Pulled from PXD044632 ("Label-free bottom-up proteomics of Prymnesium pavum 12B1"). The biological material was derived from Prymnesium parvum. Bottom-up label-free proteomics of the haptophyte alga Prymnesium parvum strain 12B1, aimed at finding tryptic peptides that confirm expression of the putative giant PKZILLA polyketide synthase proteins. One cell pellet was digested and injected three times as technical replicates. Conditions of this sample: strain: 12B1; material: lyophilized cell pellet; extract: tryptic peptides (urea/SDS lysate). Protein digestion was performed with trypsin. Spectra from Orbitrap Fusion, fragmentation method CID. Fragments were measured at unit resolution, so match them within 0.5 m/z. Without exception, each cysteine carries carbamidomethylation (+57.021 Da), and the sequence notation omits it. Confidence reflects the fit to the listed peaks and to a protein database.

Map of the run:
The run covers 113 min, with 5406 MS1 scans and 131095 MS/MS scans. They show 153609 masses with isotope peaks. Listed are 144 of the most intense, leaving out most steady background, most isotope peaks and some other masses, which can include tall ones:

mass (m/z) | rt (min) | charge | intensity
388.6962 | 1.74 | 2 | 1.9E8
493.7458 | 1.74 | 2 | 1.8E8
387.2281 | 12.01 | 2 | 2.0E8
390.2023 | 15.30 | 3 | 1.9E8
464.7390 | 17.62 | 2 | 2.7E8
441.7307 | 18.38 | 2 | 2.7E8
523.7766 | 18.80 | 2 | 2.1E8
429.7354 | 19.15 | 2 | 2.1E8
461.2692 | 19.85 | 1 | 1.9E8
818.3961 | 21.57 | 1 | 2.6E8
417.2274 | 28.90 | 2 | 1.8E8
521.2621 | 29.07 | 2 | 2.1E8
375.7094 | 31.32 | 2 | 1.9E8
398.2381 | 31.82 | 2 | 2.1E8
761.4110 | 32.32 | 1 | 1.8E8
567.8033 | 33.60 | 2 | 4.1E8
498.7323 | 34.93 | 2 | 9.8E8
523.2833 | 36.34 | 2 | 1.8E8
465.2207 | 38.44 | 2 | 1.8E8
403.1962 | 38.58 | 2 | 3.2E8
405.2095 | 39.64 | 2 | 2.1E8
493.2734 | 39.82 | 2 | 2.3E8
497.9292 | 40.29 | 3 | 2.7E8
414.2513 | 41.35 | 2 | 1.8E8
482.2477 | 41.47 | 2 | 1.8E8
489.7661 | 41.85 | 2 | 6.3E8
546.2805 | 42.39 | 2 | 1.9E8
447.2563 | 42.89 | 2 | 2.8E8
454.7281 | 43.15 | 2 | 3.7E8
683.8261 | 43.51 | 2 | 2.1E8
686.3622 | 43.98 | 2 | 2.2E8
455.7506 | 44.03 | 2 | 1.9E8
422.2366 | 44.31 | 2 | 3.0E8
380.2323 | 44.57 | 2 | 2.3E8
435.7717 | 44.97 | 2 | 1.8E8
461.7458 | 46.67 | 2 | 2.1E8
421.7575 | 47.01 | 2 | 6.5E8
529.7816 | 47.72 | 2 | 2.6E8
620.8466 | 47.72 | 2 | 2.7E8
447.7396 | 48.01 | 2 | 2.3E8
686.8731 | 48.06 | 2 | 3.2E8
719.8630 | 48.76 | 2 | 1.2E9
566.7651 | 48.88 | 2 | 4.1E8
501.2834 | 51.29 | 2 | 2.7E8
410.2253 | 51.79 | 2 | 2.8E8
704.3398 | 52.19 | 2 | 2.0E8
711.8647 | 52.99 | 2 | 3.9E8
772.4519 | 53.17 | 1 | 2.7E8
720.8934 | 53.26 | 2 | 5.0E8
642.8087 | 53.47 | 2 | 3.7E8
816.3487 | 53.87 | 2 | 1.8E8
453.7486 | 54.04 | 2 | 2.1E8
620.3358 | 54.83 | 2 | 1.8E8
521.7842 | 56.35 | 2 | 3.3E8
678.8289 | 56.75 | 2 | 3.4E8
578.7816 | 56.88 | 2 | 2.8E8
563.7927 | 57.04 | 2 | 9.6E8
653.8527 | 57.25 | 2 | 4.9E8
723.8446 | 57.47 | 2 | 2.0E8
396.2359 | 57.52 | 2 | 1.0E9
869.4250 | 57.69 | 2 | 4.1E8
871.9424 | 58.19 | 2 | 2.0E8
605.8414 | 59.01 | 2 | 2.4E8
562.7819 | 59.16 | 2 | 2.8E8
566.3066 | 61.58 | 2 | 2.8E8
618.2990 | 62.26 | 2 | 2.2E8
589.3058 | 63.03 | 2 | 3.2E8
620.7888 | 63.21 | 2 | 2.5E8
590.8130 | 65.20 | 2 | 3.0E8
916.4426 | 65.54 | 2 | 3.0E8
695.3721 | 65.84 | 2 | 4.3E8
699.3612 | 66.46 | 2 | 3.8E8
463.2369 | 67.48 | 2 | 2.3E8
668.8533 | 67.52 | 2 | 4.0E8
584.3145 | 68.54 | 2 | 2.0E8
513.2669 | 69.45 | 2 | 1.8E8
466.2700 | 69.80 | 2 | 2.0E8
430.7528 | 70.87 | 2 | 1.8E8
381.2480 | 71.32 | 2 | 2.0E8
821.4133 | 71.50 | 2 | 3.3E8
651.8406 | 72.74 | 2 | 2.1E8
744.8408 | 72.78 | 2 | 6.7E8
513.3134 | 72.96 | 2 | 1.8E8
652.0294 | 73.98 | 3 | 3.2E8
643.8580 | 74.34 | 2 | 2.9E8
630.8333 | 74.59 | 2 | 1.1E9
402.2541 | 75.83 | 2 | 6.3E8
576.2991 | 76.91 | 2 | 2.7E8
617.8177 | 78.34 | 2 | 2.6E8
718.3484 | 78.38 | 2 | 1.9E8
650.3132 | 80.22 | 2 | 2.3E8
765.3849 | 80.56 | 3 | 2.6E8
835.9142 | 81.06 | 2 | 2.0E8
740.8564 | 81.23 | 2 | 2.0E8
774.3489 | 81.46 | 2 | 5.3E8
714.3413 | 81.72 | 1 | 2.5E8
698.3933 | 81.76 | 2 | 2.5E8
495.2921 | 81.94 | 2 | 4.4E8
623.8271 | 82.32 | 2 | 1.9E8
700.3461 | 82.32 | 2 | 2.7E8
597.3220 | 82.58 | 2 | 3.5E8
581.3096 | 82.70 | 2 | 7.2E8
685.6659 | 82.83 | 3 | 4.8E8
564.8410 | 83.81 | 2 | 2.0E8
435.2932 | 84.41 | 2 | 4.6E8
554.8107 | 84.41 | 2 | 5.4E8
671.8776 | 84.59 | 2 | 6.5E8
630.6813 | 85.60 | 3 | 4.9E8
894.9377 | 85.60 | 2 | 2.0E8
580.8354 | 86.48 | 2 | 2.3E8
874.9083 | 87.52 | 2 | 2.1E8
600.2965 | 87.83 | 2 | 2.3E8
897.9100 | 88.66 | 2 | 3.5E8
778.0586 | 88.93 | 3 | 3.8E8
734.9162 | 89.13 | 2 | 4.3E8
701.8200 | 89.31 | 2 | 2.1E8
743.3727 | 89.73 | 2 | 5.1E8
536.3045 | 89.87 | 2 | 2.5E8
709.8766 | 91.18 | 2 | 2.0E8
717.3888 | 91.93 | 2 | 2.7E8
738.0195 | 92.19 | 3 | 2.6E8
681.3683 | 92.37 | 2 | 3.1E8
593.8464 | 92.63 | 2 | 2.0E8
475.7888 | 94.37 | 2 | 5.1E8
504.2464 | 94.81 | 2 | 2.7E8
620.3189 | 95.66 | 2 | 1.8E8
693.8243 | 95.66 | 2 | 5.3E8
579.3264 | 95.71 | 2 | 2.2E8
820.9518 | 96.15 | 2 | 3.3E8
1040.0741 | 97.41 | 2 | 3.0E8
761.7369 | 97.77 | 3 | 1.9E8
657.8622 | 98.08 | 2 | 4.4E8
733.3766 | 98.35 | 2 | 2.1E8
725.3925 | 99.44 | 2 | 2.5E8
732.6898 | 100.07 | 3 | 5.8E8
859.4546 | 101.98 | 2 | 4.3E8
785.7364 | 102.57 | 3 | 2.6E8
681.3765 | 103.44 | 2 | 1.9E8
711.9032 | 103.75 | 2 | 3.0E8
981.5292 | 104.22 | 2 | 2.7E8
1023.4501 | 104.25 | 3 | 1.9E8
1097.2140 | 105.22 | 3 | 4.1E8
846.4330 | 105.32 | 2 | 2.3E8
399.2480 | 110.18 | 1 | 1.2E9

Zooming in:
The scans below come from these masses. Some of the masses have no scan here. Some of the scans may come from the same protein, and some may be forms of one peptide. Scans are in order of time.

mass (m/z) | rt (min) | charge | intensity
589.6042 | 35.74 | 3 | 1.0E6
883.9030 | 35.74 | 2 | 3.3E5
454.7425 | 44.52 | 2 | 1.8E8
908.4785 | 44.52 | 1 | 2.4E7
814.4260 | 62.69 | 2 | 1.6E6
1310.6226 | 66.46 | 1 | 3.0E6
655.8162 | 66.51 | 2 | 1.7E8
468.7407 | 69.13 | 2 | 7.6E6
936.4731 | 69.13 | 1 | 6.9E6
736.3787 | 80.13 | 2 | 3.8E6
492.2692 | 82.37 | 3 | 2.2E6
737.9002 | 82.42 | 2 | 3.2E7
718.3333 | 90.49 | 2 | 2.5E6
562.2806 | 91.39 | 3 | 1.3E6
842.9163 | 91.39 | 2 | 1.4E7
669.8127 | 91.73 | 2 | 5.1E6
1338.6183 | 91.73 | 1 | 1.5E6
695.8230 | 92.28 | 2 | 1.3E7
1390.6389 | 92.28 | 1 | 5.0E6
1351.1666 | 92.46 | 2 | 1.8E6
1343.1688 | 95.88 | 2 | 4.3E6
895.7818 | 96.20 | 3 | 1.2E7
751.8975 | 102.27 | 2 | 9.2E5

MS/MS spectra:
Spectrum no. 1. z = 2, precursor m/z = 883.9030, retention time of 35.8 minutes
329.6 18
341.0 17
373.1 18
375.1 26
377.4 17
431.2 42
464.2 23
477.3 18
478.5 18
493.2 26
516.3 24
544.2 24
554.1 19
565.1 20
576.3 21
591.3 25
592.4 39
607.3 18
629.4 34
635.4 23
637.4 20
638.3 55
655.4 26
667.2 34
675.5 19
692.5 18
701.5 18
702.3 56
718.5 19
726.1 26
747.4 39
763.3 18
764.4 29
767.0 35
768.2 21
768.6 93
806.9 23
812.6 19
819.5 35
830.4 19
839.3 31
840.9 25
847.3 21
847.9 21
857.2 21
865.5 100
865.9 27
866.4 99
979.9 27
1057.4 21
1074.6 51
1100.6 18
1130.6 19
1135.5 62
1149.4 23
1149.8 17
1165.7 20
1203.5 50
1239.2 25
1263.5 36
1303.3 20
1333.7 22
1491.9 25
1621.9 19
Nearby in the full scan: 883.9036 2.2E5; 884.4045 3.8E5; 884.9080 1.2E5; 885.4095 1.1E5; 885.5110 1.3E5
Match: SFEEAEAQKDQEVEK
Match confidence: 0.99
Identified fragments:
329.6 18 none
341.0 17 none
373.1 18 none
375.1 26 y3
377.4 17 none
431.2 42 none
464.2 23 none
477.3 18 none
478.5 18 none
493.2 26 b4
516.3 24 none
544.2 24 none
554.1 19 none
565.1 20 none
576.3 21 none
591.3 25 none
592.4 39 none
607.3 18 none
629.4 34 none
635.4 23 none
637.4 20 none
638.3 55 none
655.4 26 none
667.2 34 none
675.5 19 none
692.5 18 none
701.5 18 none
702.3 56 y12^2+
718.5 19 none
726.1 26 none
747.4 39 y6
763.3 18 none
764.4 29 b7
767.0 35 y13^2+
768.2 21 none
768.6 93 none
806.9 23 none
812.6 19 none
819.5 35 none
830.4 19 none
839.3 31 none
840.9 25 none
847.3 21 none
847.9 21 none
857.2 21 none
865.5 100 none
865.9 27 none
866.4 99 none
979.9 27 none
1057.4 21 none
1074.6 51 y9
1100.6 18 none
1130.6 19 none
1135.5 62 b10
1149.4 23 none
1149.8 17 none
1165.7 20 none
1203.5 50 y10
1239.2 25 none
1263.5 36 b11
1303.3 20 none
1333.7 22 none
1491.9 25 none
1621.9 19 none

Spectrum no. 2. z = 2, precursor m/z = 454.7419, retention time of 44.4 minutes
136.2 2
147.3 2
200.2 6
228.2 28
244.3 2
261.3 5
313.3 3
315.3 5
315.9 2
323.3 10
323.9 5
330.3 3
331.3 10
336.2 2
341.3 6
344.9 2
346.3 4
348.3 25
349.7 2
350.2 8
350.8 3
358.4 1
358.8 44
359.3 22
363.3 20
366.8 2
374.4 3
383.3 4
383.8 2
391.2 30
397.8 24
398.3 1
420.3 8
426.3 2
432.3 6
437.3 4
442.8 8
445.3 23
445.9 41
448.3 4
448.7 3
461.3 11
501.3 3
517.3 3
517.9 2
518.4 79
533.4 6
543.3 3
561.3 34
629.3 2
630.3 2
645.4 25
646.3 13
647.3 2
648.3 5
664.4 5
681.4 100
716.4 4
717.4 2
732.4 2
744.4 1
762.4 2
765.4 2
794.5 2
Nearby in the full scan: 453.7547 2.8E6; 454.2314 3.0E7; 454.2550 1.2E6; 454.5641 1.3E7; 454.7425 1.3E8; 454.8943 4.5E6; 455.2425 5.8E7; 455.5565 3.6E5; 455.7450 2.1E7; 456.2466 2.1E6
Match: GGIYGLSNK
Match confidence: 0.99
Identified fragments:
136.2 2 none
147.3 2 none
200.2 6 a3
228.2 28 b3
244.3 2 none
261.3 5 y2
313.3 3 none
315.3 5 none
315.9 2 none
323.3 10 none
323.9 5 none
330.3 3 none
331.3 10 none
336.2 2 none
341.3 6 y6^2+
344.9 2 none
346.3 4 none
348.3 25 y3
349.7 2 none
350.2 8 none
350.8 3 none
358.4 1 none
358.8 44 none
359.3 22 none
363.3 20 a4
366.8 2 none
374.4 3 none
383.3 4 none
383.8 2 none
391.2 30 b4
397.8 24 y7^2+
398.3 1 none
420.3 8 a5
426.3 2 none
432.3 6 none
437.3 4 none
442.8 8 none
445.3 23 none
445.9 41 p-H2O^2+
448.3 4 b5
448.7 3 none
461.3 11 y4
501.3 3 y5-NH3
517.3 3 none
517.9 2 none
518.4 79 y5
533.4 6 a6
543.3 3 b6-H2O
561.3 34 b6
629.3 2 none
630.3 2 none
645.4 25 none
646.3 13 none
647.3 2 none
648.3 5 b7
664.4 5 y6-NH3
681.4 100 y6
716.4 4 none
717.4 2 none
732.4 2 none
744.4 1 none
762.4 2 b8
765.4 2 none
794.5 2 none

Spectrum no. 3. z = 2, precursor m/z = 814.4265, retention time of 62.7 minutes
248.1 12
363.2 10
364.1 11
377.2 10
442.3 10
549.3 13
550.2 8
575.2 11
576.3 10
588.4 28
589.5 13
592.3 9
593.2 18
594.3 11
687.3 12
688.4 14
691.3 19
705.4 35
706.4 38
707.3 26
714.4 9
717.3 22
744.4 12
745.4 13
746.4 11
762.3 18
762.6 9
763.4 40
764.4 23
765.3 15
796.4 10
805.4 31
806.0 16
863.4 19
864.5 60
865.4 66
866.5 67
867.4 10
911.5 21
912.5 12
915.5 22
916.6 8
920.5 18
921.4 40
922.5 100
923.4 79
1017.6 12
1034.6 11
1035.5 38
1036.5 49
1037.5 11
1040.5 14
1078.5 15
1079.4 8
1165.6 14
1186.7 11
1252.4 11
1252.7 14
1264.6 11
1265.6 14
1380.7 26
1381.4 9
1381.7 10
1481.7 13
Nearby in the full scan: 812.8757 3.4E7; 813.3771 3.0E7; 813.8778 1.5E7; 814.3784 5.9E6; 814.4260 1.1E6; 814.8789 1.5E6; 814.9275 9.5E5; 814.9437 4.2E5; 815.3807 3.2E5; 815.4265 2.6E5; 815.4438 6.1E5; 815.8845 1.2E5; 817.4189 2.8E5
Match: AEIQGDVVVEPVSGTK
Match confidence: 0.45
Other candidates: anything else - 0.55
Identified fragments:
248.1 12 y2
363.2 10 none
364.1 11 none
377.2 10 none
442.3 10 b4
549.3 13 none
550.2 8 none
575.2 11 none
576.3 10 none
588.4 28 y6
589.5 13 y6 isotope
592.3 9 none
593.2 18 none
594.3 11 none
687.3 12 none
688.4 14 none
691.3 19 none
705.4 35 y14-H2O^2+
706.4 38 none
707.3 26 none
714.4 9 y14^2+
717.3 22 y7
744.4 12 none
745.4 13 none
746.4 11 none
762.3 18 none
762.6 9 none
763.4 40 none
764.4 23 none
765.3 15 none
796.4 10 none
805.4 31 p-H2O^2+
806.0 16 none
863.4 19 none
864.5 60 none
865.4 66 none
866.5 67 none
867.4 10 none
911.5 21 b9
912.5 12 b9 isotope
915.5 22 y9
916.6 8 y9 isotope
920.5 18 none
921.4 40 none
922.5 100 none
923.4 79 none
1017.6 12 none
1034.6 11 none
1035.5 38 none
1036.5 49 none
1037.5 11 none
1040.5 14 b10
1078.5 15 none
1079.4 8 none
1165.6 14 none
1186.7 11 y12
1252.4 11 none
1252.7 14 none
1264.6 11 none
1265.6 14 none
1380.7 26 b14
1381.4 9 none
1381.7 10 none
1481.7 13 b15

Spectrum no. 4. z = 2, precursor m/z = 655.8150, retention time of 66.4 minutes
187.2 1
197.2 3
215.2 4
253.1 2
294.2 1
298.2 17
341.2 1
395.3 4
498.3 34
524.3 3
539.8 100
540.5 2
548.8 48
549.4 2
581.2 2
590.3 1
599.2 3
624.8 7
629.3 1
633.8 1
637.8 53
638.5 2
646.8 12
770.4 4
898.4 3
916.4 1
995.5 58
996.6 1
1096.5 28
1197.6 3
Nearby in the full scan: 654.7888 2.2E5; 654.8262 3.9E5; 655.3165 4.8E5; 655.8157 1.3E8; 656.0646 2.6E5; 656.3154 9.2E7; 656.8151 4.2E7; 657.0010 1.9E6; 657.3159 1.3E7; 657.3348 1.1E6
Match: ITTPQDMETFK
Match confidence: 0.99
Identified fragments:
187.2 1 a2
197.2 3 b2-H2O
215.2 4 b2
253.1 2 none
294.2 1 y2
298.2 17 b3-H2O
341.2 1 none
395.3 4 none
498.3 34 y8^2+
524.3 3 none
539.8 100 y9-H2O^2+
540.5 2 none
548.8 48 y9^2+
549.4 2 none
581.2 2 none
590.3 1 none
599.2 3 y10^2+
624.8 7 none
629.3 1 none
633.8 1 none
637.8 53 none
638.5 2 none
646.8 12 p-H2O^2+
770.4 4 none
898.4 3 none
916.4 1 b8
995.5 58 y8
996.6 1 y8 isotope
1096.5 28 y9
1197.6 3 y10

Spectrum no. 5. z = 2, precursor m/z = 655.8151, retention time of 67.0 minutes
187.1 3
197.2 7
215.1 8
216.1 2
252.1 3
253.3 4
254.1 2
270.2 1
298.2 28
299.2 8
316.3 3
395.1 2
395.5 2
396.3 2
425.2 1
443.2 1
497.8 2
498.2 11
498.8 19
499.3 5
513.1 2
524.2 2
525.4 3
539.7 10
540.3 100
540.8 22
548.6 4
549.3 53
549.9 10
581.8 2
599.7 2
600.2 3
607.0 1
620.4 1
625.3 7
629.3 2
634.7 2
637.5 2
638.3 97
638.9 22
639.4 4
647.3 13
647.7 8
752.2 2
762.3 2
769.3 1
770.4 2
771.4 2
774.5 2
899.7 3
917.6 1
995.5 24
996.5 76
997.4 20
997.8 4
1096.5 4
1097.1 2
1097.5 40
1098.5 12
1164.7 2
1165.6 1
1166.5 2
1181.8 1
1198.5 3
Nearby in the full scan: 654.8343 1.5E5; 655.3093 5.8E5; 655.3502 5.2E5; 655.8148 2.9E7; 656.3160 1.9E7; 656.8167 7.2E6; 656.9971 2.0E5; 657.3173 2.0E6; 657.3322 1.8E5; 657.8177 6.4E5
The same precursor as scan 4. Shared peaks include that scan's b2, y8, y8^2+ and y9.
Match: ITTPQDMETFK
Match confidence: 0.99
Identified fragments:
187.1 3 a2
197.2 7 b2-H2O
215.1 8 b2
216.1 2 none
252.1 3 none
253.3 4 none
254.1 2 none
270.2 1 none
298.2 28 b3-H2O
299.2 8 none
316.3 3 b3
395.1 2 none
395.5 2 none
396.3 2 none
425.2 1 none
443.2 1 none
497.8 2 none
498.2 11 y8^2+
498.8 19 none
499.3 5 none
513.1 2 none
524.2 2 none
525.4 3 none
539.7 10 y9-H2O^2+
540.3 100 none
540.8 22 none
548.6 4 none
549.3 53 none
549.9 10 none
581.8 2 none
599.7 2 none
600.2 3 none
607.0 1 none
620.4 1 none
625.3 7 none
629.3 2 none
634.7 2 none
637.5 2 y5-H2O
638.3 97 b6-H2O or y5-NH3
638.9 22 none
639.4 4 none
647.3 13 none
647.7 8 none
752.2 2 y6-H2O
762.3 2 none
769.3 1 none
770.4 2 none
771.4 2 none
774.5 2 none
899.7 3 none
917.6 1 none
995.5 24 y8
996.5 76 none
997.4 20 none
997.8 4 none
1096.5 4 y9
1097.1 2 none
1097.5 40 none
1098.5 12 none
1164.7 2 none
1165.6 1 none
1166.5 2 none
1181.8 1 none
1198.5 3 none

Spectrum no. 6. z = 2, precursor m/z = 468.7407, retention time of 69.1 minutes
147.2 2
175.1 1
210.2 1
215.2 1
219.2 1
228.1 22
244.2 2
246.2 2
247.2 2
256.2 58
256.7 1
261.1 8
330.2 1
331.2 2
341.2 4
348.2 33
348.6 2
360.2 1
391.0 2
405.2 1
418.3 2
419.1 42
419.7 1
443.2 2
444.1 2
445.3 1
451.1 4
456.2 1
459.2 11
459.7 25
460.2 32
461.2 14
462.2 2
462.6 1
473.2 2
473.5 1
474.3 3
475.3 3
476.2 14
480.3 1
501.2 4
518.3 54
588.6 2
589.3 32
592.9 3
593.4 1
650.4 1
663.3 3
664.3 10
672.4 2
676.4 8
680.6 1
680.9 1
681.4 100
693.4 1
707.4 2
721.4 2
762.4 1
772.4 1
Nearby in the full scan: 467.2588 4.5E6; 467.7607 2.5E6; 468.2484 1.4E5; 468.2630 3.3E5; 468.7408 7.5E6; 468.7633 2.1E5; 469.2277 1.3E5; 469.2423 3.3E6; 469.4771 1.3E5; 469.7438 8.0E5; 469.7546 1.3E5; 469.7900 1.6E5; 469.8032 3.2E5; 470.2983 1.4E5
Against scan 2, this peptide measures about 28.00 Da heavier. Shared peaks include scan 2's y2, y3, y4, y5, y6 and y6^2+. Shifted by that mass: scan 2's b3 to 256.2, b4 to 419.1, b5 to 476.2, b6 to 589.3, b7 to 676.4.
Match: (+27.99)-GGIYGLSNK
Match confidence: 0.90
Identified fragments:
147.2 2 none
175.1 1 none
210.2 1 none
215.2 1 none
219.2 1 none
228.1 22 a3
244.2 2 none
246.2 2 none
247.2 2 none
256.2 58 b3
256.7 1 none
261.1 8 y2
330.2 1 none
331.2 2 y3-NH3
341.2 4 y6^2+
348.2 33 y3
348.6 2 none
360.2 1 none
391.0 2 none
405.2 1 none
418.3 2 none
419.1 42 b4
419.7 1 none
443.2 2 none
444.1 2 none
445.3 1 none
451.1 4 none
456.2 1 none
459.2 11 none
459.7 25 none
460.2 32 p-H2O^2+
461.2 14 y4
462.2 2 y4 isotope
462.6 1 none
473.2 2 none
473.5 1 none
474.3 3 none
475.3 3 none
476.2 14 b5
480.3 1 none
501.2 4 y5-NH3
518.3 54 y5
588.6 2 none
589.3 32 b6
592.9 3 none
593.4 1 none
650.4 1 none
663.3 3 y6-H2O
664.3 10 y6-NH3
672.4 2 none
676.4 8 b7
680.6 1 none
680.9 1 none
681.4 100 y6
693.4 1 none
707.4 2 none
721.4 2 none
762.4 1 none
772.4 1 none

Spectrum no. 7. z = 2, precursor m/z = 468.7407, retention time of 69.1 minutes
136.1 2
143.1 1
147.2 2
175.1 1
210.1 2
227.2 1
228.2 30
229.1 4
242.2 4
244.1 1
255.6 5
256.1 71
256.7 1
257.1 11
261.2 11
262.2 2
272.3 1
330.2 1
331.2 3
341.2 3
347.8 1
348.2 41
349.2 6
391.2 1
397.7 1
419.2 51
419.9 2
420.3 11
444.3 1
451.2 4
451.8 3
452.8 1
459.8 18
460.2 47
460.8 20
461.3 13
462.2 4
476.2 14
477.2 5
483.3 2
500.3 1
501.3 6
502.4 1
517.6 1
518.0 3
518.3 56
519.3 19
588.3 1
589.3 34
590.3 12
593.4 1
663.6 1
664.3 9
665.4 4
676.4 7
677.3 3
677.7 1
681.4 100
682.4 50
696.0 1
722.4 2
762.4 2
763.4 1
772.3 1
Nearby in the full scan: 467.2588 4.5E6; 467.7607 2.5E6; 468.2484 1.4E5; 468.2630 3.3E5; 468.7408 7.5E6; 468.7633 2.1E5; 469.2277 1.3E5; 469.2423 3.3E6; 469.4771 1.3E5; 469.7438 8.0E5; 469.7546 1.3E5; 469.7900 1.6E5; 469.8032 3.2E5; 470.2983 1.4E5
Same precursor as scan 6 and at about the same time. Shared peaks include that scan's b6, b7, y2, y3, y4, y5, y6 and y6^2+.
Match: (+27.99)-GGIYGLSNK
Match confidence: 0.90
Identified fragments:
136.1 2 none
143.1 1 none
147.2 2 none
175.1 1 none
210.1 2 none
227.2 1 none
228.2 30 a3
229.1 4 none
242.2 4 none
244.1 1 none
255.6 5 none
256.1 71 b3
256.7 1 none
257.1 11 none
261.2 11 y2
262.2 2 none
272.3 1 none
330.2 1 none
331.2 3 y3-NH3
341.2 3 y6^2+
347.8 1 none
348.2 41 y3
349.2 6 none
391.2 1 none
397.7 1 none
419.2 51 b4
419.9 2 none
420.3 11 none
444.3 1 none
451.2 4 none
451.8 3 none
452.8 1 none
459.8 18 none
460.2 47 p-H2O^2+
460.8 20 none
461.3 13 y4
462.2 4 y4 isotope
476.2 14 b5
477.2 5 b5 isotope
483.3 2 none
500.3 1 none
501.3 6 y5-NH3
502.4 1 y5-NH3 isotope
517.6 1 none
518.0 3 none
518.3 56 y5
519.3 19 y5 isotope
588.3 1 none
589.3 34 b6
590.3 12 b6 isotope
593.4 1 none
663.6 1 none
664.3 9 y6-NH3
665.4 4 y6-NH3 isotope
676.4 7 b7
677.3 3 b7 isotope
677.7 1 none
681.4 100 y6
682.4 50 y6 isotope
696.0 1 none
722.4 2 none
762.4 2 none
763.4 1 none
772.3 1 none

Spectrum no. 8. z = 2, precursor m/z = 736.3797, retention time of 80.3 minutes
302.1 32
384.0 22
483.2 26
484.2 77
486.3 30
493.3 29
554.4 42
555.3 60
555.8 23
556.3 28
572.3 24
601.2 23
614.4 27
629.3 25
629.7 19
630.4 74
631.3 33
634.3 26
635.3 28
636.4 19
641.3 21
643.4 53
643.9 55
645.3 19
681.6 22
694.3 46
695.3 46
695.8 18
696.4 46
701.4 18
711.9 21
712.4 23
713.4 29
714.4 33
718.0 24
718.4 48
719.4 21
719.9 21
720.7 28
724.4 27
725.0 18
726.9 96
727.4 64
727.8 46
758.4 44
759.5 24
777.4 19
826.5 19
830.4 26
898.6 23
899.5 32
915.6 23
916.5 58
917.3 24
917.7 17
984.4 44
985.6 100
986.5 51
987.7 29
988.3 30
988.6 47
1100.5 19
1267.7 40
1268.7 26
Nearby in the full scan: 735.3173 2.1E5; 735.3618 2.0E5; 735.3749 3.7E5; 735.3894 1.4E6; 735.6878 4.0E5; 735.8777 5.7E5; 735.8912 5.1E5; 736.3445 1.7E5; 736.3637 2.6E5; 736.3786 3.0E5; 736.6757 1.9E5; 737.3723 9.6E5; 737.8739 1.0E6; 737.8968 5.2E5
Match: no confident match

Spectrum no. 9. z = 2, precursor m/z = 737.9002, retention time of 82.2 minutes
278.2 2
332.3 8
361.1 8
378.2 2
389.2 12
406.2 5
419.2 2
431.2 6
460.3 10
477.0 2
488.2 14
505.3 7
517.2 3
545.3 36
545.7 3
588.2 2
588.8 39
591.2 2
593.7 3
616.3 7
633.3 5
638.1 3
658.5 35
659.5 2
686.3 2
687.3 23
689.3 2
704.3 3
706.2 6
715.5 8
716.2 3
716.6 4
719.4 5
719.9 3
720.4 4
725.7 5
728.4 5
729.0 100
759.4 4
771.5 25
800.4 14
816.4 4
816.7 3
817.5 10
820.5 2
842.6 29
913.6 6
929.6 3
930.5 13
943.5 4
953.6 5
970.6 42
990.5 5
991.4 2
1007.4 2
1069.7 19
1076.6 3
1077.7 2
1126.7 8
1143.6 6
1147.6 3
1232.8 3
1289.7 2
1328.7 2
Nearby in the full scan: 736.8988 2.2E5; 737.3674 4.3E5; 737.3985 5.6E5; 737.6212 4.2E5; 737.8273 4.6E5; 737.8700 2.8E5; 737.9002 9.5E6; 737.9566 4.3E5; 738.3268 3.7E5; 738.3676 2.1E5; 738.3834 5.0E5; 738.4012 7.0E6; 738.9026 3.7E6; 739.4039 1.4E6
Match: QGGYVQALINVNAK
Match confidence: 0.99
Identified fragments:
278.2 2 none
332.3 8 y3
361.1 8 none
378.2 2 a4
389.2 12 b4-NH3
406.2 5 b4
419.2 2 none
431.2 6 y4
460.3 10 none
477.0 2 none
488.2 14 b5-NH3
505.3 7 b5
517.2 3 none
545.3 36 y5
545.7 3 none
588.2 2 none
588.8 39 none
591.2 2 none
593.7 3 none
616.3 7 b6-NH3
633.3 5 b6
638.1 3 none
658.5 35 y6
659.5 2 y6 isotope
686.3 2 b7-H2O
687.3 23 b7-NH3
689.3 2 none
704.3 3 b7
706.2 6 none
715.5 8 none
716.2 3 none
716.6 4 none
719.4 5 none
719.9 3 none
720.4 4 none
725.7 5 none
728.4 5 none
729.0 100 p-H2O^2+
759.4 4 none
771.5 25 y7
800.4 14 b8-NH3
816.4 4 none
816.7 3 none
817.5 10 b8
820.5 2 none
842.6 29 y8
913.6 6 b9-NH3
929.6 3 none
930.5 13 b9
943.5 4 none
953.6 5 y9-NH3
970.6 42 y9
990.5 5 none
991.4 2 none
1007.4 2 none
1069.7 19 y10
1076.6 3 none
1077.7 2 none
1126.7 8 b11-NH3
1143.6 6 b11
1147.6 3 none
1232.8 3 y11
1289.7 2 y12
1328.7 2 b13

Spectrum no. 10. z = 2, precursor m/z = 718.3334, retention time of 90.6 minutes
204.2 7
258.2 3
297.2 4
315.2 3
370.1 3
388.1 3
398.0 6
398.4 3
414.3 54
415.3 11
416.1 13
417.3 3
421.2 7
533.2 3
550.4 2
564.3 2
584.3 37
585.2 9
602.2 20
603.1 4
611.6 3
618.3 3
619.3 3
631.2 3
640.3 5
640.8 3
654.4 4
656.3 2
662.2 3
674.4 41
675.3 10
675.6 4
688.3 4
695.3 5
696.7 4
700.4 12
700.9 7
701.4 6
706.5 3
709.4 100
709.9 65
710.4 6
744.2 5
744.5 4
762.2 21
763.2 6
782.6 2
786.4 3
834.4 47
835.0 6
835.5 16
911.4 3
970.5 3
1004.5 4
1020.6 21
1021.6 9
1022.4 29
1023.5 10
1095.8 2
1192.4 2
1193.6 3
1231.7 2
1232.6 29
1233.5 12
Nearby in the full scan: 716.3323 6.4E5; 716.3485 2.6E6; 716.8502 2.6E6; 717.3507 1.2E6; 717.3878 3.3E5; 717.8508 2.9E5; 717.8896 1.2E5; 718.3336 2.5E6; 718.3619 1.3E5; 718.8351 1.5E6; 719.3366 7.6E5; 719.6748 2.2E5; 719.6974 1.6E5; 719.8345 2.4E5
Match: (+27.99)-QTGTWCPYPIGK
Match confidence: 0.90
Identified fragments:
204.2 7 y2
258.2 3 b2
297.2 4 b3-H2O
315.2 3 b3
370.1 3 none
388.1 3 a4
398.0 6 none
398.4 3 none
414.3 54 y4
415.3 11 y4 isotope
416.1 13 b4
417.3 3 b4 isotope
421.2 7 none
533.2 3 none
550.4 2 none
564.3 2 none
584.3 37 b5-H2O
585.2 9 none
602.2 20 b5
603.1 4 b5 isotope
611.6 3 none
618.3 3 none
619.3 3 none
631.2 3 none
640.3 5 y11^2+
640.8 3 none
654.4 4 none
656.3 2 none
662.2 3 none
674.4 41 y6
675.3 10 y6 isotope
675.6 4 none
688.3 4 none
695.3 5 none
696.7 4 none
700.4 12 none
700.9 7 none
701.4 6 none
706.5 3 none
709.4 100 p-H2O^2+
709.9 65 none
710.4 6 none
744.2 5 b6-H2O
744.5 4 none
762.2 21 b6
763.2 6 b6 isotope
782.6 2 none
786.4 3 none
834.4 47 y7
835.0 6 none
835.5 16 none
911.4 3 none
970.5 3 none
1004.5 4 b8-H2O
1020.6 21 y8
1021.6 9 y8 isotope
1022.4 29 b8
1023.5 10 b8 isotope
1095.8 2 none
1192.4 2 none
1193.6 3 none
1231.7 2 none
1232.6 29 b10
1233.5 12 b10 isotope

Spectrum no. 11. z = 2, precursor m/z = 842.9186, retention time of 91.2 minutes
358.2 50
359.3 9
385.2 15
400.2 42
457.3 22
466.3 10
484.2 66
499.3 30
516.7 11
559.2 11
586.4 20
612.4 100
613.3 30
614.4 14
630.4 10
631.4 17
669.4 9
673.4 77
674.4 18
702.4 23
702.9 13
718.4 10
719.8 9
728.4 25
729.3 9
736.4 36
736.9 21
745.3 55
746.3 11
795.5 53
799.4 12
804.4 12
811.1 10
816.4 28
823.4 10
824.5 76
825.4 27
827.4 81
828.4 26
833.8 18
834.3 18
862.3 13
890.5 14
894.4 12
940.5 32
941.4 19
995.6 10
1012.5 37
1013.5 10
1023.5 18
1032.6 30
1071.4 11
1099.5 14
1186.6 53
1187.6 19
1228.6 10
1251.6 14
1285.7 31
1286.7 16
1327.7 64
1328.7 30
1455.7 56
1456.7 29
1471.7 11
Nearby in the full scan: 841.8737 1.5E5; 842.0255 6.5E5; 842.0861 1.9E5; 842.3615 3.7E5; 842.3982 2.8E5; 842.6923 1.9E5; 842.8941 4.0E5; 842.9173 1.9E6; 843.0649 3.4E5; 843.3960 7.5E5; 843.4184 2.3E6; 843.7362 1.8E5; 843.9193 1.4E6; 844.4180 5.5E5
Match: NVWVDMVPASEVKPN
Match confidence: 0.99
Identified fragments:
358.2 50 y3
359.3 9 y3 isotope
385.2 15 none
400.2 42 b3
457.3 22 y4
466.3 10 none
484.2 66 none
499.3 30 b4
516.7 11 none
559.2 11 none
586.4 20 y5
612.4 100 none
613.3 30 none
614.4 14 b5
630.4 10 none
631.4 17 none
669.4 9 none
673.4 77 y6
674.4 18 y6 isotope
702.4 23 none
702.9 13 none
718.4 10 none
719.8 9 none
728.4 25 b6-NH3 or b13^2+
729.3 9 none
736.4 36 y13^2+
736.9 21 none
745.3 55 b6
746.3 11 b6 isotope
795.5 53 none
799.4 12 none
804.4 12 none
811.1 10 none
816.4 28 a7
823.4 10 y8-H2O
824.5 76 none
825.4 27 none
827.4 81 none
828.4 26 none
833.8 18 p-H2O^2+
834.3 18 none
862.3 13 none
890.5 14 none
894.4 12 none
940.5 32 y9
941.4 19 none
995.6 10 none
1012.5 37 b9
1013.5 10 b9 isotope
1023.5 18 none
1032.6 30 none
1071.4 11 y10 or a10
1099.5 14 b10
1186.6 53 y11
1187.6 19 y11 isotope
1228.6 10 b11
1251.6 14 none
1285.7 31 y12
1286.7 16 y12 isotope
1327.7 64 b12
1328.7 30 b12 isotope
1455.7 56 b13
1456.7 29 b13 isotope
1471.7 11 y13

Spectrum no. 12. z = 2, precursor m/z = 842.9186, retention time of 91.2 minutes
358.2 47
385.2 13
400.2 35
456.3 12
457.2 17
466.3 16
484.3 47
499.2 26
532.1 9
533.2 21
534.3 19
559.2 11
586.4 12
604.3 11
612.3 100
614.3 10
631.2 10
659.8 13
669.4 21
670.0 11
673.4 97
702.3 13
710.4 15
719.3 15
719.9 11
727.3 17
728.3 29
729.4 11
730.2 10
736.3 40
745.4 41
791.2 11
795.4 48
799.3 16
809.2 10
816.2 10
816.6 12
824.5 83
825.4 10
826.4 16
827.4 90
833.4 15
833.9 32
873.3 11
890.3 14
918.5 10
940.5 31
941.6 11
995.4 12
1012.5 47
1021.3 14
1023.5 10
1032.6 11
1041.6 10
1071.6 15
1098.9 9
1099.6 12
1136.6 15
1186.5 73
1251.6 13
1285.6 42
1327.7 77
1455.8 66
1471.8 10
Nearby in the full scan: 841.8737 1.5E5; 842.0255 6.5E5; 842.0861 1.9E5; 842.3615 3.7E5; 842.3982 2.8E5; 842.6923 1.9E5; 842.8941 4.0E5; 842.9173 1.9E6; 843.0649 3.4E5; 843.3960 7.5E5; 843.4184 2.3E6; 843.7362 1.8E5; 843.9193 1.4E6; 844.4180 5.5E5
The same precursor as scan 11 and at about the same time. Shared peaks include scan 11's y4, y5, y6, y9, y11, y12, y13 and y13^2+.
Match: NVWVDMVPASEVKPN
Match confidence: 0.99
Identified fragments:
358.2 47 y3
385.2 13 none
400.2 35 b3
456.3 12 none
457.2 17 y4
466.3 16 none
484.3 47 none
499.2 26 b4
532.1 9 none
533.2 21 none
534.3 19 none
559.2 11 none
586.4 12 y5
604.3 11 none
612.3 100 none
614.3 10 b5
631.2 10 none
659.8 13 none
669.4 21 none
670.0 11 none
673.4 97 y6
702.3 13 none
710.4 15 none
719.3 15 none
719.9 11 none
727.3 17 b6-H2O
728.3 29 b6-NH3
729.4 11 b6-NH3 isotope
730.2 10 none
736.3 40 y13^2+
745.4 41 b6
791.2 11 none
795.4 48 none
799.3 16 none
809.2 10 none
816.2 10 none
816.6 12 none
824.5 83 none
825.4 10 none
826.4 16 b7-H2O
827.4 90 none
833.4 15 none
833.9 32 p-H2O^2+
873.3 11 none
890.3 14 none
918.5 10 none
940.5 31 y9
941.6 11 y9 isotope
995.4 12 b9-NH3
1012.5 47 b9
1021.3 14 none
1023.5 10 none
1032.6 11 none
1041.6 10 none
1071.6 15 y10
1098.9 9 none
1099.6 12 b10
1136.6 15 none
1186.5 73 y11
1251.6 13 none
1285.6 42 y12
1327.7 77 b12
1455.8 66 b13
1471.8 10 y13

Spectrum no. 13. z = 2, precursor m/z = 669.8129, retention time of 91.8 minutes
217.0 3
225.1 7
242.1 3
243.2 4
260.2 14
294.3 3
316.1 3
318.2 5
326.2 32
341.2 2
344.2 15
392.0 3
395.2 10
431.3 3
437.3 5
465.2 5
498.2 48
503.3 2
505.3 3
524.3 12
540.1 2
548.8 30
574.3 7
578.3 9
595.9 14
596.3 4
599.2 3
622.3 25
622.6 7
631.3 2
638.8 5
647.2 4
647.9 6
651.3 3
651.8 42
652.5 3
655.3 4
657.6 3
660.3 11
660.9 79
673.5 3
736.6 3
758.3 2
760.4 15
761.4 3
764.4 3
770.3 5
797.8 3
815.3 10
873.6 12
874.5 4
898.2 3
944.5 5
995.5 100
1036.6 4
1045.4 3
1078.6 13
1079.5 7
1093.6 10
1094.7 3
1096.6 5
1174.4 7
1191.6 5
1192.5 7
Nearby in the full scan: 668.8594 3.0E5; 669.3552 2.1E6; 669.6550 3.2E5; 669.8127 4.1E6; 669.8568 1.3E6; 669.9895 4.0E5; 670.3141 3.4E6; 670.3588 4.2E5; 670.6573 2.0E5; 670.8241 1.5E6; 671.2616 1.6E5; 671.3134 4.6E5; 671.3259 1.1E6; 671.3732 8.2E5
Against scan 5, this peptide measures about 28.00 Da heavier. Recurring here: that scan's y8, y8^2+ and y9. Shifted by that mass: scan 5's b2 to 243.2, b3 to 344.2.
Match: (+27.99)-ITTPQDMETFK
Match confidence: 0.85
Other candidates: anything else - 0.15
Identified fragments:
217.0 3 none
225.1 7 b2-H2O
242.1 3 none
243.2 4 b2
260.2 14 none
294.3 3 y2
316.1 3 none
318.2 5 none
326.2 32 b3-H2O
341.2 2 none
344.2 15 b3
392.0 3 none
395.2 10 y3
431.3 3 none
437.3 5 none
465.2 5 none
498.2 48 y8^2+
503.3 2 none
505.3 3 none
524.3 12 y4
540.1 2 none
548.8 30 y9^2+
574.3 7 none
578.3 9 none
595.9 14 none
596.3 4 none
599.2 3 none
622.3 25 none
622.6 7 none
631.3 2 none
638.8 5 none
647.2 4 none
647.9 6 none
651.3 3 none
651.8 42 none
652.5 3 none
655.3 4 y5
657.6 3 none
660.3 11 none
660.9 79 p-H2O^2+
673.5 3 none
736.6 3 none
758.3 2 none
760.4 15 none
761.4 3 none
764.4 3 none
770.3 5 y6
797.8 3 none
815.3 10 b7
873.6 12 none
874.5 4 none
898.2 3 none
944.5 5 b8
995.5 100 y8
1036.6 4 none
1045.4 3 b9
1078.6 13 y9-H2O
1079.5 7 none
1093.6 10 none
1094.7 3 none
1096.6 5 y9
1174.4 7 b10-H2O
1191.6 5 none
1192.5 7 b10

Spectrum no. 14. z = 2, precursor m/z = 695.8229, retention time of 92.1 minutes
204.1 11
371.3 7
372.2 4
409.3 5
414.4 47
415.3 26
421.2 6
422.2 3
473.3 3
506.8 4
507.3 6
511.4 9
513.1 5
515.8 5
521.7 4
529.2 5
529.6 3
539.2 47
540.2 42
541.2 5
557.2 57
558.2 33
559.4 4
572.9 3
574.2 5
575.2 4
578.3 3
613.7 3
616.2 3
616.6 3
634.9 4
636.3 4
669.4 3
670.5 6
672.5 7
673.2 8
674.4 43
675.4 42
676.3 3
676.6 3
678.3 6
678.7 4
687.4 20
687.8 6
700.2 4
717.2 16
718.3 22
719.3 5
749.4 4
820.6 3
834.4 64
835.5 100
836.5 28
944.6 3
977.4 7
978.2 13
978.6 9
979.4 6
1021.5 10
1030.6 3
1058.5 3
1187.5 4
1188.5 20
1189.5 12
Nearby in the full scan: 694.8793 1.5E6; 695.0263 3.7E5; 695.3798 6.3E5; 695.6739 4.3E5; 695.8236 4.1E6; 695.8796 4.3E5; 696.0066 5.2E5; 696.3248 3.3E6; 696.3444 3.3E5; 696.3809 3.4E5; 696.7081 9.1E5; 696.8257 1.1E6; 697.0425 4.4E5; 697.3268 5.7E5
Against scan 10, this peptide measures about 45.02 Da lighter. The peaks in common include that scan's y2, y4, y6 and y7. Moved by the same mass: that scan's b4 to 371.3, b5 to 557.2, b6 to 717.2, b8 to 977.4, b10 to 1187.5.
Match: (-17.03)-QTGTWCPYPIGK
Match confidence: 0.90
Identified fragments:
204.1 11 y2
371.3 7 b4
372.2 4 none
409.3 5 none
414.4 47 y4
415.3 26 none
421.2 6 none
422.2 3 none
473.3 3 none
506.8 4 none
507.3 6 none
511.4 9 none
513.1 5 none
515.8 5 none
521.7 4 none
529.2 5 a5
529.6 3 none
539.2 47 b5-H2O
540.2 42 none
541.2 5 none
557.2 57 b5
558.2 33 none
559.4 4 none
572.9 3 none
574.2 5 none
575.2 4 none
578.3 3 none
613.7 3 none
616.2 3 none
616.6 3 none
634.9 4 none
636.3 4 none
669.4 3 none
670.5 6 none
672.5 7 none
673.2 8 none
674.4 43 y6
675.4 42 none
676.3 3 none
676.6 3 none
678.3 6 none
678.7 4 none
687.4 20 none
687.8 6 none
700.2 4 b6-NH3
717.2 16 b6
718.3 22 none
719.3 5 none
749.4 4 none
820.6 3 none
834.4 64 y7
835.5 100 none
836.5 28 none
944.6 3 none
977.4 7 b8
978.2 13 none
978.6 9 none
979.4 6 none
1021.5 10 none
1030.6 3 none
1058.5 3 none
1187.5 4 b10
1188.5 20 none
1189.5 12 none

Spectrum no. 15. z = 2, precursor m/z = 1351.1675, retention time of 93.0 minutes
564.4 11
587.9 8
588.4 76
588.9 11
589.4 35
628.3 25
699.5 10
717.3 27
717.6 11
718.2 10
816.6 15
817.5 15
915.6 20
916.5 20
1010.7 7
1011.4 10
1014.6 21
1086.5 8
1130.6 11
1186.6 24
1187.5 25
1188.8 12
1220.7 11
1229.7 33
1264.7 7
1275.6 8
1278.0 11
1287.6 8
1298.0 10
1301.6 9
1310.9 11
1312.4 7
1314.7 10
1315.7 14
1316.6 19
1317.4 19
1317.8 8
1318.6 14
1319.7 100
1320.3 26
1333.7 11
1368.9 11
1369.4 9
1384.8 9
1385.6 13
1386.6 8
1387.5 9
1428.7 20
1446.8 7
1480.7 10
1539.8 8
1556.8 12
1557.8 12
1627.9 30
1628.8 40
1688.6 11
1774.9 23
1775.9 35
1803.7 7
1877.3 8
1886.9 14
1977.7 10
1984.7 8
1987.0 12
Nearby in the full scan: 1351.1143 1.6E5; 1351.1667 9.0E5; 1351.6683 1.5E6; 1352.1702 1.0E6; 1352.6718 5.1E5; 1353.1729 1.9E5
Match: M(+15.99)PPTGQPTTFAEIQGDVVVEPVSGTK
Match confidence: 0.90
Identified fragments:
564.4 11 none
587.9 8 none
588.4 76 y6
588.9 11 none
589.4 35 none
628.3 25 b6
699.5 10 none
717.3 27 y7
717.6 11 none
718.2 10 none
816.6 15 y8
817.5 15 none
915.6 20 y9
916.5 20 none
1010.7 7 none
1011.4 10 none
1014.6 21 y10
1086.5 8 none
1130.6 11 none
1186.6 24 y12
1187.5 25 none
1188.8 12 none
1220.7 11 none
1229.7 33 none
1264.7 7 none
1275.6 8 none
1278.0 11 none
1287.6 8 none
1298.0 10 none
1301.6 9 none
1310.9 11 none
1312.4 7 none
1314.7 10 y13
1315.7 14 none
1316.6 19 none
1317.4 19 none
1317.8 8 none
1318.6 14 none
1319.7 100 none
1320.3 26 none
1333.7 11 none
1368.9 11 none
1369.4 9 none
1384.8 9 none
1385.6 13 none
1386.6 8 none
1387.5 9 none
1428.7 20 none
1446.8 7 none
1480.7 10 none
1539.8 8 y15-NH3
1556.8 12 y15
1557.8 12 y15 isotope
1627.9 30 y16
1628.8 40 none
1688.6 11 none
1774.9 23 y17
1775.9 35 none
1803.7 7 none
1877.3 8 none
1886.9 14 none
1977.7 10 none
1984.7 8 none
1987.0 12 none

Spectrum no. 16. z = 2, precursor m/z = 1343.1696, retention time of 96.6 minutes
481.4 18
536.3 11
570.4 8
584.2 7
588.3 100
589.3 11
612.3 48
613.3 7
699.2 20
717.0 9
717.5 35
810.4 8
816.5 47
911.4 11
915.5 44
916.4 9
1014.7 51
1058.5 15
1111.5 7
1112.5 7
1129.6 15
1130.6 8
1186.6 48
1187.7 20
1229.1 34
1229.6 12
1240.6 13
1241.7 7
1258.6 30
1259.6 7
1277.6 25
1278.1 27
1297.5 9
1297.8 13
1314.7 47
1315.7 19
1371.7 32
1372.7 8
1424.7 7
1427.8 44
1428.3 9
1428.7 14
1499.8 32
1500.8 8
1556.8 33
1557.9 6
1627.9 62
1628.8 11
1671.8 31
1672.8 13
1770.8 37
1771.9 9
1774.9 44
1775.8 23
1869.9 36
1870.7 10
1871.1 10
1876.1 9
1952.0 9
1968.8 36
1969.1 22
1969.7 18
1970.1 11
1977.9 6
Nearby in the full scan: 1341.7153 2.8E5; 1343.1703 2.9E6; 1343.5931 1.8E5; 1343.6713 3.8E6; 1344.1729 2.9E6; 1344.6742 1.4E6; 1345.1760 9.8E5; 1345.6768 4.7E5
Relative to scan 15, the neutral mass is about 16.00 Da lighter. Shared peaks include scan 15's y8, y9, y10, y12, y13, y15, y16 and y17. Moved by the same mass: scan 15's b6 to 612.3.
Match: MPPTGQPTTFAEIQGDVVVEPVSGTK
Match confidence: 0.99
Identified fragments:
481.4 18 none
536.3 11 none
570.4 8 y6-H2O
584.2 7 a6
588.3 100 y6
589.3 11 y6 isotope
612.3 48 b6
613.3 7 b6 isotope
699.2 20 none
717.0 9 none
717.5 35 y7
810.4 8 b8
816.5 47 y8
911.4 11 b9
915.5 44 y9
916.4 9 y9 isotope
1014.7 51 y10
1058.5 15 b10
1111.5 7 b11-H2O
1112.5 7 none
1129.6 15 b11 or y11
1130.6 8 none
1186.6 48 y12
1187.7 20 y12 isotope
1229.1 34 y24^2+
1229.6 12 none
1240.6 13 b12-H2O
1241.7 7 none
1258.6 30 b12
1259.6 7 b12 isotope
1277.6 25 y25^2+
1278.1 27 none
1297.5 9 none
1297.8 13 none
1314.7 47 y13
1315.7 19 y13 isotope
1371.7 32 b13
1372.7 8 b13 isotope
1424.7 7 none
1427.8 44 y14
1428.3 9 none
1428.7 14 none
1499.8 32 b14
1500.8 8 b14 isotope
1556.8 33 y15
1557.9 6 y15 isotope
1627.9 62 y16
1628.8 11 y16 isotope
1671.8 31 b16
1672.8 13 b16 isotope
1770.8 37 b17
1771.9 9 b17 isotope
1774.9 44 y17
1775.8 23 y17 isotope
1869.9 36 b18
1870.7 10 none
1871.1 10 none
1876.1 9 y18
1952.0 9 b19-NH3
1968.8 36 none
1969.1 22 b19
1969.7 18 none
1970.1 11 none
1977.9 6 none

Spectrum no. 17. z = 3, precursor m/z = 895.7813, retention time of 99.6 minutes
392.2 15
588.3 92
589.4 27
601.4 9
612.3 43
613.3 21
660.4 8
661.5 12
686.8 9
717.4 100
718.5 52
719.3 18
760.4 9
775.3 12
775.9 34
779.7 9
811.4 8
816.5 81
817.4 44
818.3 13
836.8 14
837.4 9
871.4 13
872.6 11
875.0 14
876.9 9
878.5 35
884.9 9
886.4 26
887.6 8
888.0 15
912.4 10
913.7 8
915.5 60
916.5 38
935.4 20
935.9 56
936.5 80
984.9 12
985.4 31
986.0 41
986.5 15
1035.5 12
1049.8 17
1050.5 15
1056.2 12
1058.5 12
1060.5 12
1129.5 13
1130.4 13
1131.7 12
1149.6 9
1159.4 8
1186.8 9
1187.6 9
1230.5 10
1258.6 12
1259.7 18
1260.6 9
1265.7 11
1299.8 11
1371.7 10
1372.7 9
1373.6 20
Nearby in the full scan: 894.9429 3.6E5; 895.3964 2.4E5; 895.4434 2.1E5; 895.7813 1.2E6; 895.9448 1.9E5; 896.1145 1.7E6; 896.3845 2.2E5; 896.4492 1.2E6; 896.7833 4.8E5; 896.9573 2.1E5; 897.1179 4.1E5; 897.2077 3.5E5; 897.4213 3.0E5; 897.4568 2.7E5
The same neutral mass as scan 16, at another charge, but 3 min later. Recurring here: that scan's b6, b10, b12, b13, y6, y7, y8 and y9.
Match: MPPTGQPTTFAEIQGDVVVEPVSGTK
Match confidence: 0.99
Identified fragments:
392.2 15 y4
588.3 92 y6
589.4 27 y6 isotope
601.4 9 none
612.3 43 b6
613.3 21 b6 isotope
660.4 8 none
661.5 12 none
686.8 9 b13^2+
717.4 100 y7
718.5 52 y7 isotope
719.3 18 none
760.4 9 none
775.3 12 none
775.9 34 none
779.7 9 none
811.4 8 none
816.5 81 y8
817.4 44 y8 isotope
818.3 13 none
836.8 14 none
837.4 9 none
871.4 13 none
872.6 11 none
875.0 14 none
876.9 9 b17-H2O^2+
878.5 35 none
884.9 9 none
886.4 26 b17^2+
887.6 8 none
888.0 15 y17^2+
912.4 10 none
913.7 8 none
915.5 60 y9
916.5 38 y9 isotope
935.4 20 none
935.9 56 b18^2+
936.5 80 none
984.9 12 none
985.4 31 b19^2+
986.0 41 none
986.5 15 none
1035.5 12 none
1049.8 17 b20^2+
1050.5 15 none
1056.2 12 none
1058.5 12 b10
1060.5 12 none
1129.5 13 b11 or y11
1130.4 13 none
1131.7 12 none
1149.6 9 none
1159.4 8 none
1186.8 9 none
1187.6 9 none
1230.5 10 none
1258.6 12 b12
1259.7 18 none
1260.6 9 none
1265.7 11 none
1299.8 11 none
1371.7 10 b13
1372.7 9 b13 isotope
1373.6 20 none

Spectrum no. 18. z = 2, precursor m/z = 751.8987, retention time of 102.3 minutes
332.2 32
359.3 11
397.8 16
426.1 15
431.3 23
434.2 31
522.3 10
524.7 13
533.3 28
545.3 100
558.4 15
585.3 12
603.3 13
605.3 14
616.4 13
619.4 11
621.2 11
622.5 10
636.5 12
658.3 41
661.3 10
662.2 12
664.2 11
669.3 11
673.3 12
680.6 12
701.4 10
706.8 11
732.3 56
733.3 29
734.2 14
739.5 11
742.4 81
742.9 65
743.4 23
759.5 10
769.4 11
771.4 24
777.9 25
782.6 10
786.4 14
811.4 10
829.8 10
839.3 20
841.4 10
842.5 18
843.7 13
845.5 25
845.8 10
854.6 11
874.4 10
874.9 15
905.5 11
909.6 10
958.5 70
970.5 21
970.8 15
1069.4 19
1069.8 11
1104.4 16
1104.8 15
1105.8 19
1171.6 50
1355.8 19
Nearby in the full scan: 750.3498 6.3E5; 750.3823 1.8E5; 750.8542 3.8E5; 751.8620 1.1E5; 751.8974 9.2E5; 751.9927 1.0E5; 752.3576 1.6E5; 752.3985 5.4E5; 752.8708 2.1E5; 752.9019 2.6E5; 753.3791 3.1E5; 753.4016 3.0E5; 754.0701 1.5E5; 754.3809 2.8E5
Compared with scan 9, the neutral mass is about 28.00 Da heavier. Recurring here: that scan's y3, y4, y5, y6, y7, y8, y9 and y10. Moved by the same mass: scan 9's b4 to 434.2, b5 to 533.3, b6 to 661.3, b7 to 732.3, b8 to 845.5.
Match: (+27.99)-QGGYVQALINVNAK
Match confidence: 0.90
Identified fragments:
332.2 32 y3
359.3 11 none
397.8 16 none
426.1 15 none
431.3 23 y4
434.2 31 b4
522.3 10 none
524.7 13 none
533.3 28 b5
545.3 100 y5
558.4 15 none
585.3 12 none
603.3 13 none
605.3 14 none
616.4 13 none
619.4 11 none
621.2 11 none
622.5 10 none
636.5 12 none
658.3 41 y6
661.3 10 b6
662.2 12 none
664.2 11 none
669.3 11 none
673.3 12 none
680.6 12 none
701.4 10 none
706.8 11 none
732.3 56 b7
733.3 29 b7 isotope
734.2 14 none
739.5 11 none
742.4 81 p-H2O^2+
742.9 65 none
743.4 23 none
759.5 10 none
769.4 11 none
771.4 24 y7
777.9 25 none
782.6 10 none
786.4 14 none
811.4 10 none
829.8 10 none
839.3 20 none
841.4 10 none
842.5 18 y8
843.7 13 none
845.5 25 b8
845.8 10 none
854.6 11 none
874.4 10 none
874.9 15 none
905.5 11 none
909.6 10 none
958.5 70 b9
970.5 21 y9
970.8 15 none
1069.4 19 none
1069.8 11 y10
1104.4 16 none
1104.8 15 none
1105.8 19 none
1171.6 50 b11
1355.8 19 none

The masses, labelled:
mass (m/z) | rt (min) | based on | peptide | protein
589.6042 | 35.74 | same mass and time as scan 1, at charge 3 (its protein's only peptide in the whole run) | SFEEAEAQKDQEVEK | CCDC113/CCDC96 coiled-coil domain-containing protein (A0AB34I9R8) (rests on one peptide)
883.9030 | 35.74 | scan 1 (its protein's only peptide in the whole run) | SFEEAEAQKDQEVEK | CCDC113/CCDC96 coiled-coil domain-containing protein (A0AB34I9R8) (rests on one peptide)
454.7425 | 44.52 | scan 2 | GGIYGLSNK | Uncharacterized protein (A0AB34K346)
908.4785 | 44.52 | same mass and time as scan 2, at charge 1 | GGIYGLSNK | Uncharacterized protein (A0AB34K346)
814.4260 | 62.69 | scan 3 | AEIQGDVVVEPVSGTK (only a guess) | Uncharacterized protein (A0AB34K346), if the peptide is right
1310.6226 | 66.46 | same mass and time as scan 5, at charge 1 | ITTPQDMETFK | Uncharacterized protein (A0AB34K346)
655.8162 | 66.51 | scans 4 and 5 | ITTPQDMETFK | Uncharacterized protein (A0AB34K346)
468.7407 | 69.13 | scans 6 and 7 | (+27.99)-GGIYGLSNK | Uncharacterized protein (A0AB34K346)
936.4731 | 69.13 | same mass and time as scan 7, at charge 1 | (+27.99)-GGIYGLSNK | Uncharacterized protein (A0AB34K346)
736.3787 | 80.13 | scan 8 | no label | -
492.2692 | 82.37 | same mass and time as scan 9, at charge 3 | QGGYVQALINVNAK | Uncharacterized protein (A0AB34K346)
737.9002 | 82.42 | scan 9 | QGGYVQALINVNAK | Uncharacterized protein (A0AB34K346)
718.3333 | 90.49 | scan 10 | (+27.99)-QTGTWCPYPIGK | Uncharacterized protein (A0AB34K346)
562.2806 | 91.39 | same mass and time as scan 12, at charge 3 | NVWVDMVPASEVKPN | Uncharacterized protein (A0AB34K346)
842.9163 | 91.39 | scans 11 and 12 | NVWVDMVPASEVKPN | Uncharacterized protein (A0AB34K346)
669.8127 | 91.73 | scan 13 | (+27.99)-ITTPQDMETFK | Uncharacterized protein (A0AB34K346)
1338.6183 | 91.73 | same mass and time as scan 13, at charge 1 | (+27.99)-ITTPQDMETFK | Uncharacterized protein (A0AB34K346)
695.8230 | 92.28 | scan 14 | (-17.03)-QTGTWCPYPIGK | Uncharacterized protein (A0AB34K346)
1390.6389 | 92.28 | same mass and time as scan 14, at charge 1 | (-17.03)-QTGTWCPYPIGK | Uncharacterized protein (A0AB34K346)
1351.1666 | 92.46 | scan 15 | M(+15.99)PPTGQPTTFAEIQGDVVVEPVSGTK | Uncharacterized protein (A0AB34K346)
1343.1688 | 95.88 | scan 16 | MPPTGQPTTFAEIQGDVVVEPVSGTK | Uncharacterized protein (A0AB34K346)
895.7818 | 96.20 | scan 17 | MPPTGQPTTFAEIQGDVVVEPVSGTK | Uncharacterized protein (A0AB34K346)
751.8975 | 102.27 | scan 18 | (+27.99)-QGGYVQALINVNAK | Uncharacterized protein (A0AB34K346)

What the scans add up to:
- Scans 2, 4, 5, 6, 7, 9, 10, 11, 12, 13, 14, 15, 16, 17 and 18: 6 peptides of Uncharacterized protein (AB1Y20_015490, A0AB34K346). These scans cover residues 45-59, 79-113, 121-132, 138-148 and 152-165 of its 188 residues. Scan 3 may belong here too.